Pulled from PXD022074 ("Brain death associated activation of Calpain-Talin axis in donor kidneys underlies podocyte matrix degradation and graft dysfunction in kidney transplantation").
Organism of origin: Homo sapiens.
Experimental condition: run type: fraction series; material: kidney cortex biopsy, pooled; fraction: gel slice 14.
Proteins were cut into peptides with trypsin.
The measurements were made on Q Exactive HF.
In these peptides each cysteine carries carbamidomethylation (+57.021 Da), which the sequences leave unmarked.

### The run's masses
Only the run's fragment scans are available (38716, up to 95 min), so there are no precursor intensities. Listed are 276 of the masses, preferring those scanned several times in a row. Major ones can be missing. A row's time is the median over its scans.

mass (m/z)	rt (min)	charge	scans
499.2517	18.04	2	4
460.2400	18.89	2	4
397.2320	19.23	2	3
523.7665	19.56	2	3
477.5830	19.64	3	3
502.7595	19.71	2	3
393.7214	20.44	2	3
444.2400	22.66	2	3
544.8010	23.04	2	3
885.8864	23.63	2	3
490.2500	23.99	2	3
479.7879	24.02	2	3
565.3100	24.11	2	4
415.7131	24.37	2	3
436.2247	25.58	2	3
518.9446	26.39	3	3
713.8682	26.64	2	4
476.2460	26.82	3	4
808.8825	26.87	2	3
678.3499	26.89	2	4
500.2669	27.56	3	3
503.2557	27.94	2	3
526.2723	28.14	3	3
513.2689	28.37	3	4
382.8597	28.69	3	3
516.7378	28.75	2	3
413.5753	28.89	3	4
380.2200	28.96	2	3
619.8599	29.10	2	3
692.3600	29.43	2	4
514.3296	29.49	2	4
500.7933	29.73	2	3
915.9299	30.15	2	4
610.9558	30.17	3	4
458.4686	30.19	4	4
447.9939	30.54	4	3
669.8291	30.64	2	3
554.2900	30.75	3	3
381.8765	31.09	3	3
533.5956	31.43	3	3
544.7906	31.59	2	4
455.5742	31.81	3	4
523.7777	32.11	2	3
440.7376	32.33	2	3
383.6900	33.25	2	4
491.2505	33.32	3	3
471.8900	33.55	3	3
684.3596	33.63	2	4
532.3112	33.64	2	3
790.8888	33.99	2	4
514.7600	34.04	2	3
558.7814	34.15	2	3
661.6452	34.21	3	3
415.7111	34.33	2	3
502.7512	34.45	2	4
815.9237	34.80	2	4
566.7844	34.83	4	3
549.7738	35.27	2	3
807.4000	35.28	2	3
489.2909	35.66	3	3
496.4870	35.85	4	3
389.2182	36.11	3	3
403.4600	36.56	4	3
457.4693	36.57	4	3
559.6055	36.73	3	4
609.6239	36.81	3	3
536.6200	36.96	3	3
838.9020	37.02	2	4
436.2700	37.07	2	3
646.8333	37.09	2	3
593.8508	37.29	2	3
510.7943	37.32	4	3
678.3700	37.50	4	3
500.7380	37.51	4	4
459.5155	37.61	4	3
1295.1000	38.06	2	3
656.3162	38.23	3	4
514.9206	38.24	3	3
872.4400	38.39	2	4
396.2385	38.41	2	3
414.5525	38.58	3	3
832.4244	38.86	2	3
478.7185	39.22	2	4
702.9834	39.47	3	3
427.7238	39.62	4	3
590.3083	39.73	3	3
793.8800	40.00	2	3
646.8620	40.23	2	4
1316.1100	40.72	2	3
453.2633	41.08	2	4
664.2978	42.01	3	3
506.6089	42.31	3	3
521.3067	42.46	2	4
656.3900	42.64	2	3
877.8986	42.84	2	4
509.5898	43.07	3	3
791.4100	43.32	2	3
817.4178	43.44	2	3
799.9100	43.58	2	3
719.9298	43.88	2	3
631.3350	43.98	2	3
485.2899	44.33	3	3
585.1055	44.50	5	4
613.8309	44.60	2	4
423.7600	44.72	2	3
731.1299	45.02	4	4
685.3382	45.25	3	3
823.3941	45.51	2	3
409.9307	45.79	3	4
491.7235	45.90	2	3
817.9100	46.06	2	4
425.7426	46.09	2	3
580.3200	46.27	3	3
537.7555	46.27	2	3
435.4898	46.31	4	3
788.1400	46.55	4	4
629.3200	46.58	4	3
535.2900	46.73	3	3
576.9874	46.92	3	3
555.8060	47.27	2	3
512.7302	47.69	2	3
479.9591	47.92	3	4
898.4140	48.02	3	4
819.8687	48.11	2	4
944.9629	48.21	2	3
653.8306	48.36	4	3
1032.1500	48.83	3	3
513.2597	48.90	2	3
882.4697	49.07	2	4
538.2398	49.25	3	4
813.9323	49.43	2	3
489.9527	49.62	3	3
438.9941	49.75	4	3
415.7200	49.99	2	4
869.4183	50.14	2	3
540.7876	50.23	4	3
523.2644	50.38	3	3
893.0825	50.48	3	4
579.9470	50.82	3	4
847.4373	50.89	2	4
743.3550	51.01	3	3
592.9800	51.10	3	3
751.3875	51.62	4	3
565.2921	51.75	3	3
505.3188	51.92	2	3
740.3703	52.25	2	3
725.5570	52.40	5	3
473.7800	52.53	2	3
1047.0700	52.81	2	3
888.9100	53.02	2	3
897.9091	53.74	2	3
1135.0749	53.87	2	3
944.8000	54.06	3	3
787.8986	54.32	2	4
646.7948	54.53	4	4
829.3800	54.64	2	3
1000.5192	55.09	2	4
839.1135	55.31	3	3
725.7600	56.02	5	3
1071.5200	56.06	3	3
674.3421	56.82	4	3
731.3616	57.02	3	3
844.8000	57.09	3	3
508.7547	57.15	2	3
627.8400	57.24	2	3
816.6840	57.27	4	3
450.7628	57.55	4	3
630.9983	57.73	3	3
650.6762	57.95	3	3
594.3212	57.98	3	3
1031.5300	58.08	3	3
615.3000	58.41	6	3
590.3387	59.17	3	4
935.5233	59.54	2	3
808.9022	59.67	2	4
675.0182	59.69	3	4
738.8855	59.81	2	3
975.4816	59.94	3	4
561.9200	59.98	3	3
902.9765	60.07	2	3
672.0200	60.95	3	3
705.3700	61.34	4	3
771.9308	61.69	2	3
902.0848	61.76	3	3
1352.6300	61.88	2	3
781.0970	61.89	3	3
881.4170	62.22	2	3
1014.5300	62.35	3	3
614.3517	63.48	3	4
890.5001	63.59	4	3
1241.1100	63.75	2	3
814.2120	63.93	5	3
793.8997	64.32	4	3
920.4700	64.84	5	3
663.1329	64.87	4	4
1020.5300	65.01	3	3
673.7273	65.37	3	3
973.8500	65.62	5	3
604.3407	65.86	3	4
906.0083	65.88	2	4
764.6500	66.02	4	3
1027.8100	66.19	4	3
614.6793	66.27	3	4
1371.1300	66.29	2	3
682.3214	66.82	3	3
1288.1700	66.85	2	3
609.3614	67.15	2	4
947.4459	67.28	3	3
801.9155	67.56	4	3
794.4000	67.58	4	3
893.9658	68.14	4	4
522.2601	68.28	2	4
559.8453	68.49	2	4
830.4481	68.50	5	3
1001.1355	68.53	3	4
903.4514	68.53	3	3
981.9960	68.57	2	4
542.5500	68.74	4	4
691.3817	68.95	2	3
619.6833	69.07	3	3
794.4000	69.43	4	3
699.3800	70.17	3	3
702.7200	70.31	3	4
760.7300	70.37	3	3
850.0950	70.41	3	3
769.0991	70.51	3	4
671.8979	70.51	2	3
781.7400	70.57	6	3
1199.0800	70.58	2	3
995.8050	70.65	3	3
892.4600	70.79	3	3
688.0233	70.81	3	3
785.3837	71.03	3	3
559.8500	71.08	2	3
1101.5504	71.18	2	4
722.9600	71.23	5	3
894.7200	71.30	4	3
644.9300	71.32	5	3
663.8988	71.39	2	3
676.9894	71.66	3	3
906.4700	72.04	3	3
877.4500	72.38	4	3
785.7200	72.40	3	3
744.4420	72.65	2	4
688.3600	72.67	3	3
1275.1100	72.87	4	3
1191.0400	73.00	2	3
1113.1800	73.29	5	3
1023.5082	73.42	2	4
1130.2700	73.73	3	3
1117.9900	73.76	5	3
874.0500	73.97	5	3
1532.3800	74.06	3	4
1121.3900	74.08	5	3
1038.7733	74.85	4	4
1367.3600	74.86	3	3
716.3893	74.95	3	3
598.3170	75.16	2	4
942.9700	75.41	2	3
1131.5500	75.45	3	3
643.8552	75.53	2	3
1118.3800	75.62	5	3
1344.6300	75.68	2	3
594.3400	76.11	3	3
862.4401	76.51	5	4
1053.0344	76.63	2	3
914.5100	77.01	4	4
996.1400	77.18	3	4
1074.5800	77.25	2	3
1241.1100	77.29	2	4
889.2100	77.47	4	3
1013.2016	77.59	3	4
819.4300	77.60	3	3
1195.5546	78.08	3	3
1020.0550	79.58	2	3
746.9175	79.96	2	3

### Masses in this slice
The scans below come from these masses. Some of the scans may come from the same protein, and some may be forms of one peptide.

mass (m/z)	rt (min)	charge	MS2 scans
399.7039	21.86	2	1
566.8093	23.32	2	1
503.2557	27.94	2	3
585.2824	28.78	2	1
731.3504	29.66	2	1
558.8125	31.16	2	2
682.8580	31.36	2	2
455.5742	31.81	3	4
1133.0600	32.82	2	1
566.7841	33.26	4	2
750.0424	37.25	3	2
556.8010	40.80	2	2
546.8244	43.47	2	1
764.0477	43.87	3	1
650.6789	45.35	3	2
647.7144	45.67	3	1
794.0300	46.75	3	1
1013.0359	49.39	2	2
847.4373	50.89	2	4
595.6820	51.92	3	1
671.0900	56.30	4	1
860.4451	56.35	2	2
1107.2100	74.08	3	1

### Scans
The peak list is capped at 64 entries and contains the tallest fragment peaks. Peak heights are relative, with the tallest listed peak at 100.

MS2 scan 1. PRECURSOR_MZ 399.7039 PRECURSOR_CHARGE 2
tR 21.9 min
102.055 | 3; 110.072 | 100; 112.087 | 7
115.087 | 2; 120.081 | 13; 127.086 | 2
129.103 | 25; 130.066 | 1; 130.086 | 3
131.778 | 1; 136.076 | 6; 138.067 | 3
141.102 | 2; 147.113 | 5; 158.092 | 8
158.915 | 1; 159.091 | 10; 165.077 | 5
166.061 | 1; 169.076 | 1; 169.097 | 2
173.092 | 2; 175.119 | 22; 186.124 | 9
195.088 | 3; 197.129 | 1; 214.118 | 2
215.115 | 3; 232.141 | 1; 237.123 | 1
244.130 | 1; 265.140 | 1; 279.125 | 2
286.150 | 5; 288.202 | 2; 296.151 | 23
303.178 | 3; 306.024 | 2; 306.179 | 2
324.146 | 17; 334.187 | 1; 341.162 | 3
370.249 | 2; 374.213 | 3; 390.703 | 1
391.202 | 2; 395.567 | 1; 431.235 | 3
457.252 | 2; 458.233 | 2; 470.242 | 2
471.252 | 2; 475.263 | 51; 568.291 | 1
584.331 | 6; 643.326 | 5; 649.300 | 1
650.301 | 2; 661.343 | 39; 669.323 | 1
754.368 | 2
Peptide call: HWTAAGR (0.99)
Protein: RCC1-like G exchanging factor-like protein (RCC1L, Q96I51)
Ion assignments:
175.119  y1
232.141  y2
303.178  y3
374.213  y4
475.263  y5
661.343  y6
324.146  b2
158.092  y1-NH3
215.115  y2-NH3
286.150  y3-NH3
457.252  y5-H2O
458.233  y5-NH3
643.326  y6-H2O
296.151  a2
390.703  precursor-H2O 2+
173.092  internal TA
244.130  internal TAA
110.072  imm. H
112.087  imm. R-NH3
159.091  imm. W

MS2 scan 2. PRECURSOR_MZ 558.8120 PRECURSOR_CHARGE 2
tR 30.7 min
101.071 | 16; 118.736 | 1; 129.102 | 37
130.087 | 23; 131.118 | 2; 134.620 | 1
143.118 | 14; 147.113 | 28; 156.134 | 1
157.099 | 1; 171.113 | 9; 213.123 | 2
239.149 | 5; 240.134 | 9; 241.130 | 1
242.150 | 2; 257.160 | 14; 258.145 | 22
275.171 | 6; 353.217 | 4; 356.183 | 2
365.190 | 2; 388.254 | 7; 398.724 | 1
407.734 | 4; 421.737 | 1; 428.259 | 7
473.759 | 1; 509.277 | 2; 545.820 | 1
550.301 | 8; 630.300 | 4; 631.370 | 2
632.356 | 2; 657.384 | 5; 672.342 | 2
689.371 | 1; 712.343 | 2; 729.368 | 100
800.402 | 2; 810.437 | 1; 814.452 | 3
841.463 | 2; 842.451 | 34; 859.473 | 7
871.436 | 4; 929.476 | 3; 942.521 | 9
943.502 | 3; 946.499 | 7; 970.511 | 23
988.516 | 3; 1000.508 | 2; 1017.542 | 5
Peptide call: VATRWDIQK (0.99)
Protein: Betaine--homocysteine S-methyltransferase 1 (BHMT, Q93088) (or a close relative)
Ion assignments:
147.113  y1
275.171  y2
388.254  y3
473.759  y7 2+
1017.542  y8
509.277  y8 2+
171.113  b2
428.259  b4
729.368  b6
365.190  b6 2+
842.451  b7
970.511  b8
129.102  y1-H2O
130.087  y1-NH3
257.160  y2-H2O
258.145  y2-NH3
929.476  y7-NH3
712.343  b6-NH3
356.183  b6-H2O 2+
143.118  a2
814.452  a7
942.521  a8
550.301  precursor-NH3 2+
242.150  internal IQ
101.071  imm. Q

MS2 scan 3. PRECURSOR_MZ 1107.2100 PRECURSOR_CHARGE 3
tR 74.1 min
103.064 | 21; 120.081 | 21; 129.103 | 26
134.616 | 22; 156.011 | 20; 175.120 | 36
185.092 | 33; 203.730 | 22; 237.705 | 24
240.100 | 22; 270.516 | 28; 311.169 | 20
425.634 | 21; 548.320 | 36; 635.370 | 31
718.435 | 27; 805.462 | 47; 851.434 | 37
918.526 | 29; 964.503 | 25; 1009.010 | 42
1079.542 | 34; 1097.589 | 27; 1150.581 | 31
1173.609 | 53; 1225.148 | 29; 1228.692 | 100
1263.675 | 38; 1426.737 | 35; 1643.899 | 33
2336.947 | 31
Peptide call: NGTTTACYFATIHTDSSLLLADITDKFGQR as its M+2 isotope (0.60); or N(+0.98)GTTTACYFATIHTDSSLLLADITDKFGQR as its M+1 isotope (0.25)
Either deamidation, or the instrument picked a heavier isotope.
Protein: Guanine deaminase (GDA, Q9Y2T3)
Ion assignments for the leading candidate:
175.120  y1
635.370  y5
851.434  y7
964.503  y8
1079.542  y9
1150.581  y10
1263.675  y11
1009.010  y18 2+
1225.148  y22 2+
120.081  imm. F

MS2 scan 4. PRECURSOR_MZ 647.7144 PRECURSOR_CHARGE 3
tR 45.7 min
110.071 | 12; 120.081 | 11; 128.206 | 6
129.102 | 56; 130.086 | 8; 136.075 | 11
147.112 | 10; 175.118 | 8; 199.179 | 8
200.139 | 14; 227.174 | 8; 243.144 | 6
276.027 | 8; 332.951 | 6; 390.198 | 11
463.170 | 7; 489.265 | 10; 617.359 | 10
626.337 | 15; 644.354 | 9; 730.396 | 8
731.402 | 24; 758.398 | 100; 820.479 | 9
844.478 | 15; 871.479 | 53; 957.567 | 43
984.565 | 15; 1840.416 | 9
Peptide call: RAVMVSNILLINKVNEK (0.99)
Protein: Guanine deaminase (GDA, Q9Y2T3)
Ion assignments:
147.112  y1
390.198  y3
489.265  y4
617.359  y5
731.402  y6
844.478  y7
957.567  y8
644.354  b6
758.398  b7
871.479  b8
984.565  b9
129.102  y1-H2O
130.086  y1-NH3
626.337  b6-H2O
730.396  a7
199.179  internal IL-CO
227.174  internal IL
243.144  internal NK

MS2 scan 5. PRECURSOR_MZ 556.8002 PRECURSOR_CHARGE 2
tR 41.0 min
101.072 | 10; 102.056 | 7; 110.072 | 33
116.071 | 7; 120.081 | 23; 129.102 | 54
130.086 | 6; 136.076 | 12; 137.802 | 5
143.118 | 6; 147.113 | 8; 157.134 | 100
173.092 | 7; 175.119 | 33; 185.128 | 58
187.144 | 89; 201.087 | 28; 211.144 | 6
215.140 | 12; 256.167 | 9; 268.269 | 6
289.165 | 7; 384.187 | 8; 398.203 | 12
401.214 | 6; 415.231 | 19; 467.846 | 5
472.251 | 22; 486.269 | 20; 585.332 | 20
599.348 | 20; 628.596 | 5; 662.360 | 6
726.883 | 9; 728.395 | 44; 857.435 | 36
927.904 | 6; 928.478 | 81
Peptide call: AIAEELAPE(+14.02)R (0.75); or AIAEE(+14.02)LAPER (0.10)
These differ only in where the modification sits.
Protein: Betaine--homocysteine S-methyltransferase 1 (BHMT, Q93088) (or a close relative)
Ion assignments for the leading candidate:
175.119  y1
415.231  y3
486.269  y4
599.348  y5
728.395  y6
857.435  y7
928.478  y8
185.128  b2
256.167  b3
398.203  y3-NH3
157.134  a2
173.092  internal AE-CO
201.087  internal AE
102.056  imm. E

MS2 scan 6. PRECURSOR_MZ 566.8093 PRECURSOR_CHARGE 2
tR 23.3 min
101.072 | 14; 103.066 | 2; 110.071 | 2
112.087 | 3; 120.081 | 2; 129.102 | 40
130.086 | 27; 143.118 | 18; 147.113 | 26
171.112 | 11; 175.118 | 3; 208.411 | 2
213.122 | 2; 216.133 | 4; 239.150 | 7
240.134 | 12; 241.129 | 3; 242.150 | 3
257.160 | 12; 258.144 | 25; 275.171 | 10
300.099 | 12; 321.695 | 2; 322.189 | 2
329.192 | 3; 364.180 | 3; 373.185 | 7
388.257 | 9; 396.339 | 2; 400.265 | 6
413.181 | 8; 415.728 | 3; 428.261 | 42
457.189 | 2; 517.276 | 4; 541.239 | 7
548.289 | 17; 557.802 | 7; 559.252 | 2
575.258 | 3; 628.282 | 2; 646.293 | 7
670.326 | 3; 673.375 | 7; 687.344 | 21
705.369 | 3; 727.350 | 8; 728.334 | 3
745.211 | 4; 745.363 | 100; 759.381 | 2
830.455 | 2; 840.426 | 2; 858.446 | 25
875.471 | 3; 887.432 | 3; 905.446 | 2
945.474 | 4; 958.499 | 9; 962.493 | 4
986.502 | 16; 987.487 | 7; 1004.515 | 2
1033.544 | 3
Compared with scan 2, this peptide measures about 15.99 Da heavier. Recurring here: that scan's b2, b4, y1, y2 and y3. Moved by the same mass, divided by the ion's charge: scan 2's b6 to 745.363, b6 2+ to 373.185, b7 to 858.446, b8 to 986.502, y8 to 1033.544.
Peptide call: VATRW(+15.99)DIQK (0.70)
Protein: Betaine--homocysteine S-methyltransferase 1 (BHMT, Q93088) (or a close relative), if the peptide is right
Ion assignments:
147.113  y1
275.171  y2
388.257  y3
1033.544  y8
517.276  y8 2+
171.112  b2
428.261  b4
745.363  b6
373.185  b6 2+
858.446  b7
986.502  b8
129.102  y1-H2O
130.086  y1-NH3
257.160  y2-H2O
258.144  y2-NH3
687.344  y5-H2O
945.474  y7-NH3
727.350  b6-H2O
728.334  b6-NH3
364.180  b6-H2O 2+
143.118  a2
400.265  a4
830.455  a7
557.802  precursor-H2O 2+
242.150  internal IQ
329.192  internal ATR
559.252  internal W(+15.99)DIQ
575.258  internal TRW(+15.99)D
101.072  imm. Q
112.087  imm. R-NH3

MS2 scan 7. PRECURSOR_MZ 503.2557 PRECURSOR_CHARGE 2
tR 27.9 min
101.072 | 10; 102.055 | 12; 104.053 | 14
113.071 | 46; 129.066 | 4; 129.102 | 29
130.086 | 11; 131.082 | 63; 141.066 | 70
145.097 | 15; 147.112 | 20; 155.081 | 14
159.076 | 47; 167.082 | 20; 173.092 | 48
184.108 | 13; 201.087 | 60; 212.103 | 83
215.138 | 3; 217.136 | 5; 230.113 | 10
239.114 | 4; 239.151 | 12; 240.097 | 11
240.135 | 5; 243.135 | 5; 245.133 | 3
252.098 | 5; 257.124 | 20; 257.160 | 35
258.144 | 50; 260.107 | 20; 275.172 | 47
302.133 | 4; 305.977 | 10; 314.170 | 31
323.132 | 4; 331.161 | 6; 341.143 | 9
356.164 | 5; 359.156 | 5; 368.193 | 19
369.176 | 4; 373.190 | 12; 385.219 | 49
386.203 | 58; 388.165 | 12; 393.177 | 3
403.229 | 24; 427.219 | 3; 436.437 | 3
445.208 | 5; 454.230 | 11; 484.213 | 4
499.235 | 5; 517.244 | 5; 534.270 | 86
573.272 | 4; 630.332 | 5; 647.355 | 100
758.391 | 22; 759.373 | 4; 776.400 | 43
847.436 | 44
Peptide call: GTAELMQQK (0.99)
Protein: Betaine--homocysteine S-methyltransferase 1 (BHMT, Q93088)
Ion assignments:
147.112  y1
275.172  y2
403.229  y3
534.270  y4
647.355  y5
776.400  y6
847.436  y7
159.076  b2
230.113  b3
359.156  b4
129.102  y1-H2O
130.086  y1-NH3
257.160  y2-H2O
258.144  y2-NH3
385.219  y3-H2O
386.203  y3-NH3
517.244  y4-NH3
630.332  y5-NH3
758.391  y6-H2O
759.373  y6-NH3
141.066  b2-H2O
212.103  b3-H2O
341.143  b4-H2O
454.230  b5-H2O
131.082  a2
331.161  a4
145.097  internal TA-CO
155.081  internal TA-H2O
173.092  internal TA
201.087  internal AE
215.138  internal EL-CO
217.136  internal LM-CO
243.135  internal EL
245.133  internal LM
257.124  internal QQ
260.107  internal MQ
302.133  internal TAE
314.170  internal AEL
373.190  internal LMQ
388.165  internal MQQ
445.208  internal AELM
101.072  imm. Q
102.055  imm. E
104.053  imm. M

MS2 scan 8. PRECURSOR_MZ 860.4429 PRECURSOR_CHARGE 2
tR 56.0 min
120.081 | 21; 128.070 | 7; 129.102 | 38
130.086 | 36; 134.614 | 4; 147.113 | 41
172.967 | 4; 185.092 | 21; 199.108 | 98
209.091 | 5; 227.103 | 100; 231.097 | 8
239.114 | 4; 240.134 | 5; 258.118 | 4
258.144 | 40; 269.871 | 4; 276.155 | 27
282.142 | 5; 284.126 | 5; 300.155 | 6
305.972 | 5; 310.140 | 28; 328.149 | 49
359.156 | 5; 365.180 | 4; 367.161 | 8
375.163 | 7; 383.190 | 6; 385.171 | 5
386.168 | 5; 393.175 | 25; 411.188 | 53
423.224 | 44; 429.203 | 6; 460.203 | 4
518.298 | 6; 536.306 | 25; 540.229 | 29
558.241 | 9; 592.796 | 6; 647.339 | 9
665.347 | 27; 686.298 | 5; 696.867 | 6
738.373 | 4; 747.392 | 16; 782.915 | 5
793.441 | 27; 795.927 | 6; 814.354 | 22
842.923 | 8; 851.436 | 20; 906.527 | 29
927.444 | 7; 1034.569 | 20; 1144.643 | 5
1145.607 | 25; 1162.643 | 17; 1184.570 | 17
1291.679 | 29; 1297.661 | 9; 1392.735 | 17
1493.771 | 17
Peptide call: (+26.02)-EATTEQQLKELFEK (0.90)
Protein: Betaine--homocysteine S-methyltransferase 1 (BHMT, Q93088)
Ion assignments:
147.113  y1
276.155  y2
423.224  y3
536.306  y4
665.347  y5
793.441  y6
906.527  y7
1034.569  y8
1162.643  y9
1291.679  y10
1392.735  y11
696.867  y11 2+
1493.771  y12
747.392  y12 2+
782.915  y13 2+
227.103  b2
328.149  b3
429.203  b4
558.241  b5
686.298  b6
814.354  b7
927.444  b8
1184.570  b10
592.796  b10 2+
1297.661  b11
129.102  y1-H2O
130.086  y1-NH3
258.144  y2-H2O
518.298  y4-H2O
647.339  y5-H2O
1144.643  y9-H2O
1145.607  y9-NH3
209.091  b2-H2O
310.140  b3-H2O
411.188  b4-H2O
540.229  b5-H2O
128.070  a1
199.108  a2
300.155  a3
851.436  precursor-H2O 2+
231.097  internal TE
359.156  internal TEQ
386.168  internal EQQ
460.203  internal TTEQ
120.081  imm. F

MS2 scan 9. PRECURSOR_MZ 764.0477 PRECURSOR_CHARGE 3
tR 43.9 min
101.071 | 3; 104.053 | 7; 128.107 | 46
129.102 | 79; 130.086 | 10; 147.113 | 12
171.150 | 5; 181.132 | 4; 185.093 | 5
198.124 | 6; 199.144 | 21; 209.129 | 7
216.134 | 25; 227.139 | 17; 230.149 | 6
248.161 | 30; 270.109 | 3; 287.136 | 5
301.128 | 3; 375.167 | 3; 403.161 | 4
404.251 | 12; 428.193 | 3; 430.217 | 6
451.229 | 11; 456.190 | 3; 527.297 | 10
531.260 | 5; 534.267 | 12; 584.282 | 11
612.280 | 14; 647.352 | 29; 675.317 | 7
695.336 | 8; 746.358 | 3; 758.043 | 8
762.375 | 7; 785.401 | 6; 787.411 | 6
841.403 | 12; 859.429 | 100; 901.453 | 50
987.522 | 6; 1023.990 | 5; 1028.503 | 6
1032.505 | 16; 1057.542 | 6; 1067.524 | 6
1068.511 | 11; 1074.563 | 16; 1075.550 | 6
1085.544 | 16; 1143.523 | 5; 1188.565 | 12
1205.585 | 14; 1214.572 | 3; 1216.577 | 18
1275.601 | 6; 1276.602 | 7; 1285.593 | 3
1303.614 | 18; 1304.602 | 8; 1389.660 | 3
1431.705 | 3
Peptide call: (+42.01)-IASGRPYNPSMSKPDGWGVTK (0.80)
Protein: Betaine--homocysteine S-methyltransferase 1 (BHMT, Q93088), if the peptide is right
Ion assignments:
147.113  y1
248.161  y2
404.251  y4
647.352  y6
762.375  y7
859.429  y8
430.217  y8 2+
987.522  y9
1074.563  y10
1205.585  y11
695.336  y13 2+
1032.505  y19 2+
227.139  b2
527.297  b5
787.411  b7
901.453  b8
451.229  b8 2+
1085.544  b10
1216.577  b11
1303.614  b12
1431.705  b13
129.102  y1-H2O
130.086  y1-NH3
230.149  y2-H2O
1057.542  y10-NH3
1188.565  y11-NH3
1275.601  y12-NH3
1023.990  y19-NH3 2+
209.129  b2-H2O
1067.524  b10-H2O
1068.511  b10-NH3
534.267  b10-H2O 2+
1285.593  b12-H2O
128.107  a1
199.144  a2
758.043  precursor-H2O 3+
185.093  internal PS
198.124  internal SK-H2O
216.134  internal SK
270.109  internal PDG
301.128  internal GWG
375.167  internal PYN
456.190  internal PDGW
531.260  internal PSMSK
612.280  internal PDGWGV
104.053  imm. M
1276.602  y12-NH3 iso1

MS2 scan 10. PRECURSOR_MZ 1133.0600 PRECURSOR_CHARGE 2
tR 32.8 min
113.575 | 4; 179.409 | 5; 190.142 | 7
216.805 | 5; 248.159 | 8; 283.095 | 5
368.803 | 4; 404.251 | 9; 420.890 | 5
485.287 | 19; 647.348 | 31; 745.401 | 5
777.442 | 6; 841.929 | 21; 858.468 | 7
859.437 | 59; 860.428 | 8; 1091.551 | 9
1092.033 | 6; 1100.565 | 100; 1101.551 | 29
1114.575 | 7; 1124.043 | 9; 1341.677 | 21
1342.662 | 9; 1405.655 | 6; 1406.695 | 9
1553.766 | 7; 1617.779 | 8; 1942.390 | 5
Peptide call: IASGRPYNPSM(+15.99)SKPDGWGVTK as its M+1 isotope (0.75); or IASGRPYN(+0.98)PSM(+15.99)SKPDGWGVTK (0.10)
Either deamidation, or the instrument picked a heavier isotope.
Protein: Betaine--homocysteine S-methyltransferase 1 (BHMT, Q93088)
Ion assignments for the leading candidate:
248.159  y2
404.251  y4
647.348  y6
1405.655  y13
485.287  b5
745.401  b7
859.437  b8
1617.779  b15
1341.677  y13-CH4SO
1553.766  b15-CH4SO
1100.565  precursor-CH4SO 2+
1124.043  precursor-NH3 2+

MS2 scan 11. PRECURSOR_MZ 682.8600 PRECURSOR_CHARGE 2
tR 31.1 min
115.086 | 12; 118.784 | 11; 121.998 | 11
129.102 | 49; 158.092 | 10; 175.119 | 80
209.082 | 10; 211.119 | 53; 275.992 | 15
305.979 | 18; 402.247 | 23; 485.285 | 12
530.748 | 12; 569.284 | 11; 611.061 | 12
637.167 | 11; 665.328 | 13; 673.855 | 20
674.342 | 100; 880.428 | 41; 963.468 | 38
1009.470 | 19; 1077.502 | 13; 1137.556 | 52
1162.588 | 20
Peptide call: ARKEYWENLR (0.99)
Protein: Betaine--homocysteine S-methyltransferase 1 (BHMT, Q93088)
Ion assignments:
175.119  y1
402.247  y3
880.428  y6
1009.470  y7
1137.556  y8
569.284  y8 2+
485.285  b4
963.468  b7
1077.502  b8
158.092  y1-NH3
211.119  b2-NH3
530.748  b8-NH3 2+
673.855  precursor-H2O 2+
674.342  precursor-NH3 2+

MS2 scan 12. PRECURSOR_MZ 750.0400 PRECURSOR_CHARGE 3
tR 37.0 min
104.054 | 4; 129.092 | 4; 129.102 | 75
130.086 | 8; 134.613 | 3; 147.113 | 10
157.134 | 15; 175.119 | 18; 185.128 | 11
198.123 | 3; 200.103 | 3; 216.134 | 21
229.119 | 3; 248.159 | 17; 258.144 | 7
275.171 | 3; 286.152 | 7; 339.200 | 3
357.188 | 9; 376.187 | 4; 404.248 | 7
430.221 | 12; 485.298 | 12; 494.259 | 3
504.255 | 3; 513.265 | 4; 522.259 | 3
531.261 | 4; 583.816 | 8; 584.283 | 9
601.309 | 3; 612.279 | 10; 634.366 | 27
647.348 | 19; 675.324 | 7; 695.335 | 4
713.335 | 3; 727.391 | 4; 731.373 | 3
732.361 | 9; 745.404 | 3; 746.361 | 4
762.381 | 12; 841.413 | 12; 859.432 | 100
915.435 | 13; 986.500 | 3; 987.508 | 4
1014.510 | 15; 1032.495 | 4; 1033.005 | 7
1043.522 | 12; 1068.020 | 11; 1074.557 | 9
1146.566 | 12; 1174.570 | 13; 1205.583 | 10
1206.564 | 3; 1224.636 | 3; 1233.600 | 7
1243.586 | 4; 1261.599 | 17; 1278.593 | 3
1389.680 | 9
Peptide call: IASGRPYNPSMSKPDGWGVTK (0.90)
Protein: Betaine--homocysteine S-methyltransferase 1 (BHMT, Q93088)
Ion assignments:
147.113  y1
248.159  y2
404.248  y4
647.348  y6
762.381  y7
987.508  y9
494.259  y9 2+
1074.557  y10
1205.583  y11
695.335  y13 2+
1032.495  y19 2+
1068.020  y20 2+
185.128  b2
745.404  b7
859.432  b8
430.221  b8 2+
1043.522  b10
522.259  b10 2+
1174.570  b11
1261.599  b12
1389.680  b13
129.102  y1-H2O
130.086  y1-NH3
841.413  y8-H2O
727.391  b7-H2O
513.265  b10-H2O 2+
1243.586  b12-H2O
157.134  a2
1146.566  a11
1233.600  a12
198.123  internal SK-H2O
216.134  internal SK
258.144  internal GVT
531.261  internal RPYN
612.279  internal PDGWGV
104.054  imm. M
1033.005  y19 2+ iso1

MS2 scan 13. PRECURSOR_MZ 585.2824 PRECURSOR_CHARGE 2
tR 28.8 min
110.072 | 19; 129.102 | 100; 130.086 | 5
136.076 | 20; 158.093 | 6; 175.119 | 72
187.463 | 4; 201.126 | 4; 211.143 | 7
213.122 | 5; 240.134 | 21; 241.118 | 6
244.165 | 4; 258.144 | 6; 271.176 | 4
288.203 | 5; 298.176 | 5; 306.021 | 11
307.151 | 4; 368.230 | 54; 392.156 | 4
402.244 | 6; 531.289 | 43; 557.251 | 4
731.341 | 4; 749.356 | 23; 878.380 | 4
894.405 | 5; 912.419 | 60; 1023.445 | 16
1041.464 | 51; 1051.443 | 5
Peptide call: KEYW(+31.99)ENLR (0.90)
Protein: Betaine--homocysteine S-methyltransferase 1 (BHMT, Q93088)
Ion assignments:
175.119  y1
288.203  y2
402.244  y3
531.289  y4
749.356  y5
912.419  y6
1041.464  y7
258.144  b2
158.093  y1-NH3
271.176  y2-NH3
731.341  y5-H2O
894.405  y6-H2O
1023.445  y7-H2O
240.134  b2-H2O
241.118  b2-NH3
136.076  imm. Y

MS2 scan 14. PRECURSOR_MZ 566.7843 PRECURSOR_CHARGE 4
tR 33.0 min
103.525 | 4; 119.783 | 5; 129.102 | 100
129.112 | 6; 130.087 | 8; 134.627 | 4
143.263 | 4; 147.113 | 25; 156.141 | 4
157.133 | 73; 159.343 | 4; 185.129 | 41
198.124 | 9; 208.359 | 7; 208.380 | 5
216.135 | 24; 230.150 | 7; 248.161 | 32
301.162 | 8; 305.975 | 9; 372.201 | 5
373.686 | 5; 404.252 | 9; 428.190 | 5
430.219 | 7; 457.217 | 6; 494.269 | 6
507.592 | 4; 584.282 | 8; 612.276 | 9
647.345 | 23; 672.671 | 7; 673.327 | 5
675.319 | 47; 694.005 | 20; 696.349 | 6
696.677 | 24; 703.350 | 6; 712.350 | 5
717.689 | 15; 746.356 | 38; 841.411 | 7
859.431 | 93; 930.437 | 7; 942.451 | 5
Against scan 12, this peptide measures about 16.01 Da heavier. Recurring here: that scan's b2, b8, b8 2+, y1, y2, y4, y6 and y9 2+.
Peptide call: IASGRPYNPSM(+15.99)SKPDGWGVTK (0.90)
Protein: Betaine--homocysteine S-methyltransferase 1 (BHMT, Q93088)
Ion assignments:
147.113  y1
248.161  y2
404.252  y4
647.345  y6
494.269  y9 2+
694.005  y19 3+
717.689  y20 3+
185.129  b2
859.431  b8
430.219  b8 2+
703.350  b13 2+
129.102  y1-H2O
130.087  y1-NH3
230.150  y2-H2O
841.411  y8-H2O
157.133  a2
198.124  internal SK-H2O
216.135  internal SK
301.162  internal SGR
372.201  internal ASGR
612.276  internal PDGWGV
129.112  imm. R

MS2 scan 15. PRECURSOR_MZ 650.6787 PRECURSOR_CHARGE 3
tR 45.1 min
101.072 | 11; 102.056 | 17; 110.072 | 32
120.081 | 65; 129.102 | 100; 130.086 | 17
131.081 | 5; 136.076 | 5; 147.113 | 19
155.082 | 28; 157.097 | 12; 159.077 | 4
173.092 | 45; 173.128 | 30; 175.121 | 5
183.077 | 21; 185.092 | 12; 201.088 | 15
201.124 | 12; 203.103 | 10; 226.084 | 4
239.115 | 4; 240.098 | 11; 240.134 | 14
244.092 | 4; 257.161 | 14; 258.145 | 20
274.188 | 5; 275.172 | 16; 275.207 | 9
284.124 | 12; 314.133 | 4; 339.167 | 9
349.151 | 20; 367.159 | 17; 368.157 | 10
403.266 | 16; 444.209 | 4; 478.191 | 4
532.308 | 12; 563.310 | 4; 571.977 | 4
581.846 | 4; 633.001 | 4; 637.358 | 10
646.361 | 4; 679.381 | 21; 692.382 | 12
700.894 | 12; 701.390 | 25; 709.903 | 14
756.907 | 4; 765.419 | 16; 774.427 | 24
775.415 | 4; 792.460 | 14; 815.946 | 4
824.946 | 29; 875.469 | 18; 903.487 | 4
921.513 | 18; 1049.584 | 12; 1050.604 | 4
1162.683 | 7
Peptide call: EATTEQQLKELFEKQK (0.99)
Protein: Betaine--homocysteine S-methyltransferase 1 (BHMT, Q93088)
Ion assignments:
147.113  y1
275.172  y2
403.266  y3
532.308  y4
679.381  y5
792.460  y6
921.513  y7
1162.683  y9
581.846  y9 2+
709.903  y11 2+
774.427  y12 2+
824.946  y13 2+
875.469  y14 2+
201.088  b2
129.102  y1-H2O
130.086  y1-NH3
257.161  y2-H2O
258.145  y2-NH3
903.487  y7-H2O
637.358  y10-NH3 2+
700.894  y11-H2O 2+
701.390  y11-NH3 2+
765.419  y12-H2O 2+
815.946  y13-H2O 2+
183.077  b2-H2O
284.124  b3-H2O
102.056  a1
173.092  a2
185.092  internal TT-H2O
203.103  internal TT
101.072  imm. Q
120.081  imm. F

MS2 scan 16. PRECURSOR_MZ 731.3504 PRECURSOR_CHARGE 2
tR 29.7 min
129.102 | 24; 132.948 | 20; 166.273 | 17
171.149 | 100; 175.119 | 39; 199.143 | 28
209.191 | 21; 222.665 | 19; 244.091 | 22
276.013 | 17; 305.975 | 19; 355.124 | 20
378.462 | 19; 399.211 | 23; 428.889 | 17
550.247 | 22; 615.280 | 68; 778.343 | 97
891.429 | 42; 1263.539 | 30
Peptide call: VVENEIYSESHR (0.99)
Protein: RCC1-like G exchanging factor-like protein (RCC1L, Q96I51)
Ion assignments:
175.119  y1
399.211  y3
615.280  y5
778.343  y6
891.429  y7
1263.539  y10
199.143  b2
171.149  a2
244.091  internal EN

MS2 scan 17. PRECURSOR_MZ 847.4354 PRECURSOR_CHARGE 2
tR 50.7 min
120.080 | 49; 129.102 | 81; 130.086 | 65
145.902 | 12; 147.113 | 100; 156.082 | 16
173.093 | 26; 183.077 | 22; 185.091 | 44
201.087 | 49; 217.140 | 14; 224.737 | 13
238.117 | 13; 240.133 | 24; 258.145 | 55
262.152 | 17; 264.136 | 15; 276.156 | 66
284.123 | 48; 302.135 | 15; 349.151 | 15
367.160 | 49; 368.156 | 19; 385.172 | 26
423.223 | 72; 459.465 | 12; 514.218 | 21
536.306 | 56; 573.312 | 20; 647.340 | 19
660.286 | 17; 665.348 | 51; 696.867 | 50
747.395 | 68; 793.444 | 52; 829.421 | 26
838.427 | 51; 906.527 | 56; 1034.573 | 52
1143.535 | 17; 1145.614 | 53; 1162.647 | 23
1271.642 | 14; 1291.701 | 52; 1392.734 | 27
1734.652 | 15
Relative to scan 8, this peptide measures about 26.02 Da lighter. Shared peaks include that scan's y4, y5, y6, y7, y9, y11, y11 2+ and y12 2+. Moved by the same mass: scan 8's b2 to 201.087, b3 to 302.135, b6 to 660.286, b11 to 1271.642.
Peptide call: EATTEQQLKELFEK (0.99)
Protein: Betaine--homocysteine S-methyltransferase 1 (BHMT, Q93088)
Ion assignments:
147.113  y1
276.156  y2
423.223  y3
536.306  y4
665.348  y5
793.444  y6
906.527  y7
1162.647  y9
1392.734  y11
696.867  y11 2+
747.395  y12 2+
201.087  b2
302.135  b3
660.286  b6
1271.642  b11
129.102  y1-H2O
130.086  y1-NH3
258.145  y2-H2O
647.340  y5-H2O
1145.614  y9-NH3
573.312  y9-NH3 2+
183.077  b2-H2O
284.123  b3-H2O
385.172  b4-H2O
514.218  b5-H2O
173.093  a2
838.427  precursor-H2O 2+
120.080  imm. F

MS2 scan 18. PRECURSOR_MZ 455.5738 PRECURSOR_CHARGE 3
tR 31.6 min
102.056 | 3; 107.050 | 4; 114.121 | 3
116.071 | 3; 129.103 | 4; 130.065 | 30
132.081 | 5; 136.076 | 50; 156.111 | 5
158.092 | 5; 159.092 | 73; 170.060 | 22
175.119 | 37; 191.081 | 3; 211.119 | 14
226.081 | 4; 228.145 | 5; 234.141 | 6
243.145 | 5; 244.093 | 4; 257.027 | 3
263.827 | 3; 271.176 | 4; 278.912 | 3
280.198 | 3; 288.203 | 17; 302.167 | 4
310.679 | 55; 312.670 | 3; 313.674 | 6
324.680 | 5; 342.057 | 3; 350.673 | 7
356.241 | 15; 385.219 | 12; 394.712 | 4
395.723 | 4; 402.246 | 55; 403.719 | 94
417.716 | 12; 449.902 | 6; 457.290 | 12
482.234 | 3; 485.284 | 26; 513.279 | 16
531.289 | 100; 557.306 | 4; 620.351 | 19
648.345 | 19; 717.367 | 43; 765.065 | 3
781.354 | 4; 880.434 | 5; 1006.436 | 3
Same neutral mass as scan 11, in a different charge state and at about the same time. Recurring here: that scan's b4, y1, y3 and y6.
Peptide call: ARKEYWENLR (0.99)
Protein: Betaine--homocysteine S-methyltransferase 1 (BHMT, Q93088)
Ion assignments:
175.119  y1
288.203  y2
402.246  y3
531.289  y4
717.367  y5
880.434  y6
228.145  b2
356.241  b3
485.284  b4
243.145  b4 2+
648.345  b5
324.680  b5 2+
417.716  b6 2+
482.234  b7 2+
158.092  y1-NH3
271.176  y2-NH3
385.219  y3-NH3
513.279  y4-H2O
350.673  y5-NH3 2+
211.119  b2-NH3
234.141  b4-H2O 2+
457.290  a4
620.351  a5
449.902  precursor-NH3 3+
226.081  internal EN-H2O
244.093  internal EN
102.056  imm. E
136.076  imm. Y
159.092  imm. W

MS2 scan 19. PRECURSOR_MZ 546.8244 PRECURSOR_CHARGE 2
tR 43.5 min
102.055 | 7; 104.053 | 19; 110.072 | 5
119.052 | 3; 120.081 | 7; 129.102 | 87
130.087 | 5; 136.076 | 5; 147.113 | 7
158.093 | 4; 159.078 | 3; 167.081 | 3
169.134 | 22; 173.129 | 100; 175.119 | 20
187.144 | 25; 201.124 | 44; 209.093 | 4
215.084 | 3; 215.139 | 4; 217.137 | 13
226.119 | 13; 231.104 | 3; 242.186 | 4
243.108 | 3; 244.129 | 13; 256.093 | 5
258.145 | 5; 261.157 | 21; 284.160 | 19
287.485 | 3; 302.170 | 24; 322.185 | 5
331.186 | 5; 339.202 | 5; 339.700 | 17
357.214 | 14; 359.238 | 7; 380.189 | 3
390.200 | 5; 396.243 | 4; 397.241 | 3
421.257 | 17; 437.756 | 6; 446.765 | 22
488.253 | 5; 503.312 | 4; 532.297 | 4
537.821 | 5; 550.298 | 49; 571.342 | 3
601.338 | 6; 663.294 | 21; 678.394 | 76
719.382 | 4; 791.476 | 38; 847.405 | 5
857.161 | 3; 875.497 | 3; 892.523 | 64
Peptide call: SLTLKEVFR (0.99)
Protein: Guanine deaminase (GDA, Q9Y2T3)
Ion assignments:
175.119  y1
322.185  y2
421.257  y3
550.298  y4
678.394  y5
339.700  y5 2+
791.476  y6
396.243  y6 2+
892.523  y7
446.765  y7 2+
503.312  y8 2+
201.124  b2
302.170  b3
158.093  y1-NH3
331.186  y5-NH3 2+
875.497  y7-NH3
437.756  y7-H2O 2+
284.160  b3-H2O
397.241  b4-H2O
173.129  a2
537.821  precursor-H2O 2+
187.144  internal LT-CO
215.139  internal LT
242.186  internal LK
258.145  internal KE
339.202  internal KEV-H2O
357.214  internal KEV
102.055  imm. E
120.081  imm. F

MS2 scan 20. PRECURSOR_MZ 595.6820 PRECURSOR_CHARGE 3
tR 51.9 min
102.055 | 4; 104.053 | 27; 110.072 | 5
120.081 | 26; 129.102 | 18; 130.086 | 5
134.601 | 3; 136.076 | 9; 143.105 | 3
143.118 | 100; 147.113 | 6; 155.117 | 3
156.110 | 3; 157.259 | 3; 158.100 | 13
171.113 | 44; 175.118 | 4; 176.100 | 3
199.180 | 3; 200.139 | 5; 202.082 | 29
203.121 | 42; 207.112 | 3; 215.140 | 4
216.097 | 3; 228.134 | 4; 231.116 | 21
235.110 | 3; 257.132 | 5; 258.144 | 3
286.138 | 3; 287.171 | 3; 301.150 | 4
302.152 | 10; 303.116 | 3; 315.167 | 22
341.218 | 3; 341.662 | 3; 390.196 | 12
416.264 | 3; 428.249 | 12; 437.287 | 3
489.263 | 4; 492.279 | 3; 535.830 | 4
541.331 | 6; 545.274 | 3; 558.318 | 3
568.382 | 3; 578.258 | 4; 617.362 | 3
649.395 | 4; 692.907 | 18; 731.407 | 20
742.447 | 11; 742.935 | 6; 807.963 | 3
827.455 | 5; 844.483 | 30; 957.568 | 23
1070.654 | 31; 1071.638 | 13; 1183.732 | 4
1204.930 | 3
Relative to scan 4, the neutral mass is about 156.10 Da lighter. Recurring here: scan 4's y1, y3, y4, y5, y6, y7 and y8.
Peptide call: AVMVSNILLINKVNEK (0.99)
Protein: Guanine deaminase (GDA, Q9Y2T3)
Ion assignments:
147.113  y1
390.196  y3
489.263  y4
617.362  y5
731.407  y6
844.483  y7
957.568  y8
1070.654  y9
535.830  y9 2+
1183.732  y10
649.395  y11 2+
692.907  y12 2+
742.447  y13 2+
807.963  y14 2+
171.113  b2
302.152  b3
129.102  y1-H2O
130.086  y1-NH3
258.144  y2-H2O
827.455  y7-NH3
143.118  a2
200.139  internal NI-CO
202.082  internal SN
203.121  internal VM-CO
228.134  internal NI
231.116  internal VM
301.150  internal VSN
315.167  internal SNI
341.218  internal NIL
428.249  internal SNIL
102.055  imm. E
104.053  imm. M

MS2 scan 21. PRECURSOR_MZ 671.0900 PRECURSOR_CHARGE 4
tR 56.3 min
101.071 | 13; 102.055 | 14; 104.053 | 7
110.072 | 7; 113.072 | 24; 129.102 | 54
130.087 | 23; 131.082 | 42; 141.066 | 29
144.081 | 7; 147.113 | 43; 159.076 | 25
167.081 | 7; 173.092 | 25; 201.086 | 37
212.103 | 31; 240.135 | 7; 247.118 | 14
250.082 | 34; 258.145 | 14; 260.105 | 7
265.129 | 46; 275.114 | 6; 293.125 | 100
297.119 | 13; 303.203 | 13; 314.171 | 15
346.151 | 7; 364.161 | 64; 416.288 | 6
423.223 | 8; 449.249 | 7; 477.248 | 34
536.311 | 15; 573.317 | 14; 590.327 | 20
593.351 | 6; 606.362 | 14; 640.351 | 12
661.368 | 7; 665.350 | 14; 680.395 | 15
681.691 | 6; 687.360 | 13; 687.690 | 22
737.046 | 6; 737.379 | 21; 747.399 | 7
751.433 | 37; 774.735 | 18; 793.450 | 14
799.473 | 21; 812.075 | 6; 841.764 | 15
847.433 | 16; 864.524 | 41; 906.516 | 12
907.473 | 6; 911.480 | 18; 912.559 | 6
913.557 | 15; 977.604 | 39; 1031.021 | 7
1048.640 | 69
Peptide call: GTAELMQQKEATTEQQLKELFEK as its M+1 isotope (0.60); or GTAELMQ(+0.98)QKEATTEQQLKELFEK (0.15); or GTAELMQQ(+0.98)KEATTEQQLKELFEK (0.15)
Protein: Betaine--homocysteine S-methyltransferase 1 (BHMT, Q93088)
Ion assignments for the leading candidate:
147.113  y1
423.223  y3
536.311  y4
665.350  y5
793.450  y6
906.516  y7
747.399  y12 2+
847.433  y14 2+
911.480  y15 2+
737.046  y18 3+
774.735  y19 3+
159.076  b2
129.102  y1-H2O
130.087  y1-NH3
258.145  y2-H2O
573.317  y9-NH3 2+
1031.021  y17-NH3 2+
141.066  b2-H2O
212.103  b3-H2O
131.082  a2
314.171  internal AEL
101.071  imm. Q
102.055  imm. E
104.053  imm. M
737.379  y18 3+ iso1

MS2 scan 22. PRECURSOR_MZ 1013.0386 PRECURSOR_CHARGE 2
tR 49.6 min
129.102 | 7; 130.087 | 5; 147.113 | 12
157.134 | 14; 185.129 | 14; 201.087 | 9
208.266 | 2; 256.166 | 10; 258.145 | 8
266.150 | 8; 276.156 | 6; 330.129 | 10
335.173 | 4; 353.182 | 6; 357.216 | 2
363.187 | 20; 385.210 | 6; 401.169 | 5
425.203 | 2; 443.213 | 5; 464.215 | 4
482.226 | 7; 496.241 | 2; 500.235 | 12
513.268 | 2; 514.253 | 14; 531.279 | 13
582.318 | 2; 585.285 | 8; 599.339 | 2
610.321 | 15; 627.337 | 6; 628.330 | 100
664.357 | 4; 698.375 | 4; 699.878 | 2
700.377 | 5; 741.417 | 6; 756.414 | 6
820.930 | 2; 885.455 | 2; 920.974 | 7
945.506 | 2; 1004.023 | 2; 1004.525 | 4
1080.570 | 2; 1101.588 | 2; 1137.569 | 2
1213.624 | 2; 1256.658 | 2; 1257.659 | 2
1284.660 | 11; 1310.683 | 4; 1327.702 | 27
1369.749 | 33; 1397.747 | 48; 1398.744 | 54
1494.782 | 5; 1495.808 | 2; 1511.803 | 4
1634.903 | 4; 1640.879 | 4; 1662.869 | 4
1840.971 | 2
Peptide call: AIAEELAPERGFLPPASEK (0.99)
Protein: Betaine--homocysteine S-methyltransferase 1 (BHMT, Q93088) (or a close relative)
Ion assignments:
147.113  y1
276.156  y2
363.187  y3
531.279  y5
628.330  y6
741.417  y7
945.506  y9
1101.588  y10
1327.702  y12
664.357  y12 2+
1398.744  y13
699.878  y13 2+
1511.803  y14
756.414  y14 2+
1640.879  y15
820.930  y15 2+
885.455  y16 2+
1840.971  y17
920.974  y17 2+
185.129  b2
256.166  b3
385.210  b4
514.253  b5
627.337  b6
698.375  b7
1080.570  b10
1284.660  b12
1397.747  b13
1494.782  b14
1662.869  b16
129.102  y1-H2O
130.087  y1-NH3
258.145  y2-H2O
513.268  y5-H2O
610.321  y6-H2O
1213.624  y11-NH3
1310.683  y12-NH3
496.241  b5-H2O
157.134  a2
357.216  a4
599.339  a6
1256.658  a12
1369.749  a13
1634.903  a16
1004.023  precursor-H2O 2+
1004.525  precursor-NH3 2+
201.087  internal AE
266.150  internal PPA
330.129  internal AEE
353.182  internal PPAS
443.213  internal IAEE
482.226  internal PPASE
700.377  internal PERGFL
1257.659  a12 iso1

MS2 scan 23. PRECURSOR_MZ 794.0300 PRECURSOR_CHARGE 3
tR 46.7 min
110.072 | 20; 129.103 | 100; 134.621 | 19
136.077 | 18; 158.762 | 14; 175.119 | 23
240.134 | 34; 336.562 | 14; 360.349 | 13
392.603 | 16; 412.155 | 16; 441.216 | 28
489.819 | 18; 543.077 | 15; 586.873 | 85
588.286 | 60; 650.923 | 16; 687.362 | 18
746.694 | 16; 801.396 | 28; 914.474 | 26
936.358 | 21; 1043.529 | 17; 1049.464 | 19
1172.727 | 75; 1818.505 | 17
Peptide call: TVM(+15.99)AHGCYLSAEELNVFHER as its M+1 isotope (0.90)
Protein: Guanine deaminase (GDA, Q9Y2T3)
Ion assignments:
175.119  y1
441.216  y3
588.286  y4
687.362  y5
801.396  y6
914.474  y7
1043.529  y8
936.358  b8
1049.464  b9
110.072  imm. H
136.077  imm. Y

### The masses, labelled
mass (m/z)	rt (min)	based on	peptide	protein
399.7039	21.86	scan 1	HWTAAGR	RCC1L
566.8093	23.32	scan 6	VATRW(+15.99)DIQK (uncertain)	BHMT (or a close relative), if the peptide is right
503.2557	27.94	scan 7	GTAELMQQK	BHMT
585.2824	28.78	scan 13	KEYW(+31.99)ENLR	BHMT
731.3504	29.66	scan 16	VVENEIYSESHR	RCC1L
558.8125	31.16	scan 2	VATRWDIQK	BHMT (or a close relative)
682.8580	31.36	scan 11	ARKEYWENLR	BHMT
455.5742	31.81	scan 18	ARKEYWENLR	BHMT
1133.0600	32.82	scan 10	IASGRPYNPSM(+15.99)SKPDGWGVTK as its M+1 isotope (uncertain)	BHMT
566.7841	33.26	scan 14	IASGRPYNPSM(+15.99)SKPDGWGVTK	BHMT
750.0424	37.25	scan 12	IASGRPYNPSMSKPDGWGVTK	BHMT
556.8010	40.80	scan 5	AIAEELAPE(+14.02)R (site uncertain)	BHMT (or a close relative)
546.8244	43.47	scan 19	SLTLKEVFR	GDA
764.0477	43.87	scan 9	(+42.01)-IASGRPYNPSMSKPDGWGVTK (uncertain)	BHMT, if the peptide is right
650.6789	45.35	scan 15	EATTEQQLKELFEKQK	BHMT
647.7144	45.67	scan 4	RAVMVSNILLINKVNEK	GDA
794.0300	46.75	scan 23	TVM(+15.99)AHGCYLSAEELNVFHER as its M+1 isotope	GDA
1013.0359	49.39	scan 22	AIAEELAPERGFLPPASEK	BHMT (or a close relative)
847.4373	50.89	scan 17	EATTEQQLKELFEK	BHMT
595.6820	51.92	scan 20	AVMVSNILLINKVNEK	GDA
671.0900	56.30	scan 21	GTAELMQQKEATTEQQLKELFEK as its M+1 isotope (modification uncertain)	BHMT
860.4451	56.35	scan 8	(+26.02)-EATTEQQLKELFEK	BHMT
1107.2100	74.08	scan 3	NGTTTACYFATIHTDSSLLLADITDKFGQR as its M+2 isotope (uncertain)	GDA

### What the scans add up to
- Scans 1 and 16: 2 peptides of RCC1-like G exchanging factor-like protein (RCC1L, Q96I51). These scans cover residues 25-31 and 210-221 of its 464 residues.
- Scans 2, 5, 7, 8, 10, 11, 12, 13, 14, 15, 17, 18, 21 and 22: 10 peptides of Betaine--homocysteine S-methyltransferase 1 (BHMT, Q93088). These scans cover residues 275-283, 309-327 and 347-402 of its 406 residues. 3 of the peptides could also come from a close relative. Scans 6 and 9 may belong here too.
- Scans 3, 4, 19, 20 and 23: 5 peptides of Guanine deaminase (GDA, Q9Y2T3). These scans cover residues 134-163, 275-294 and 345-370 of its 454 residues.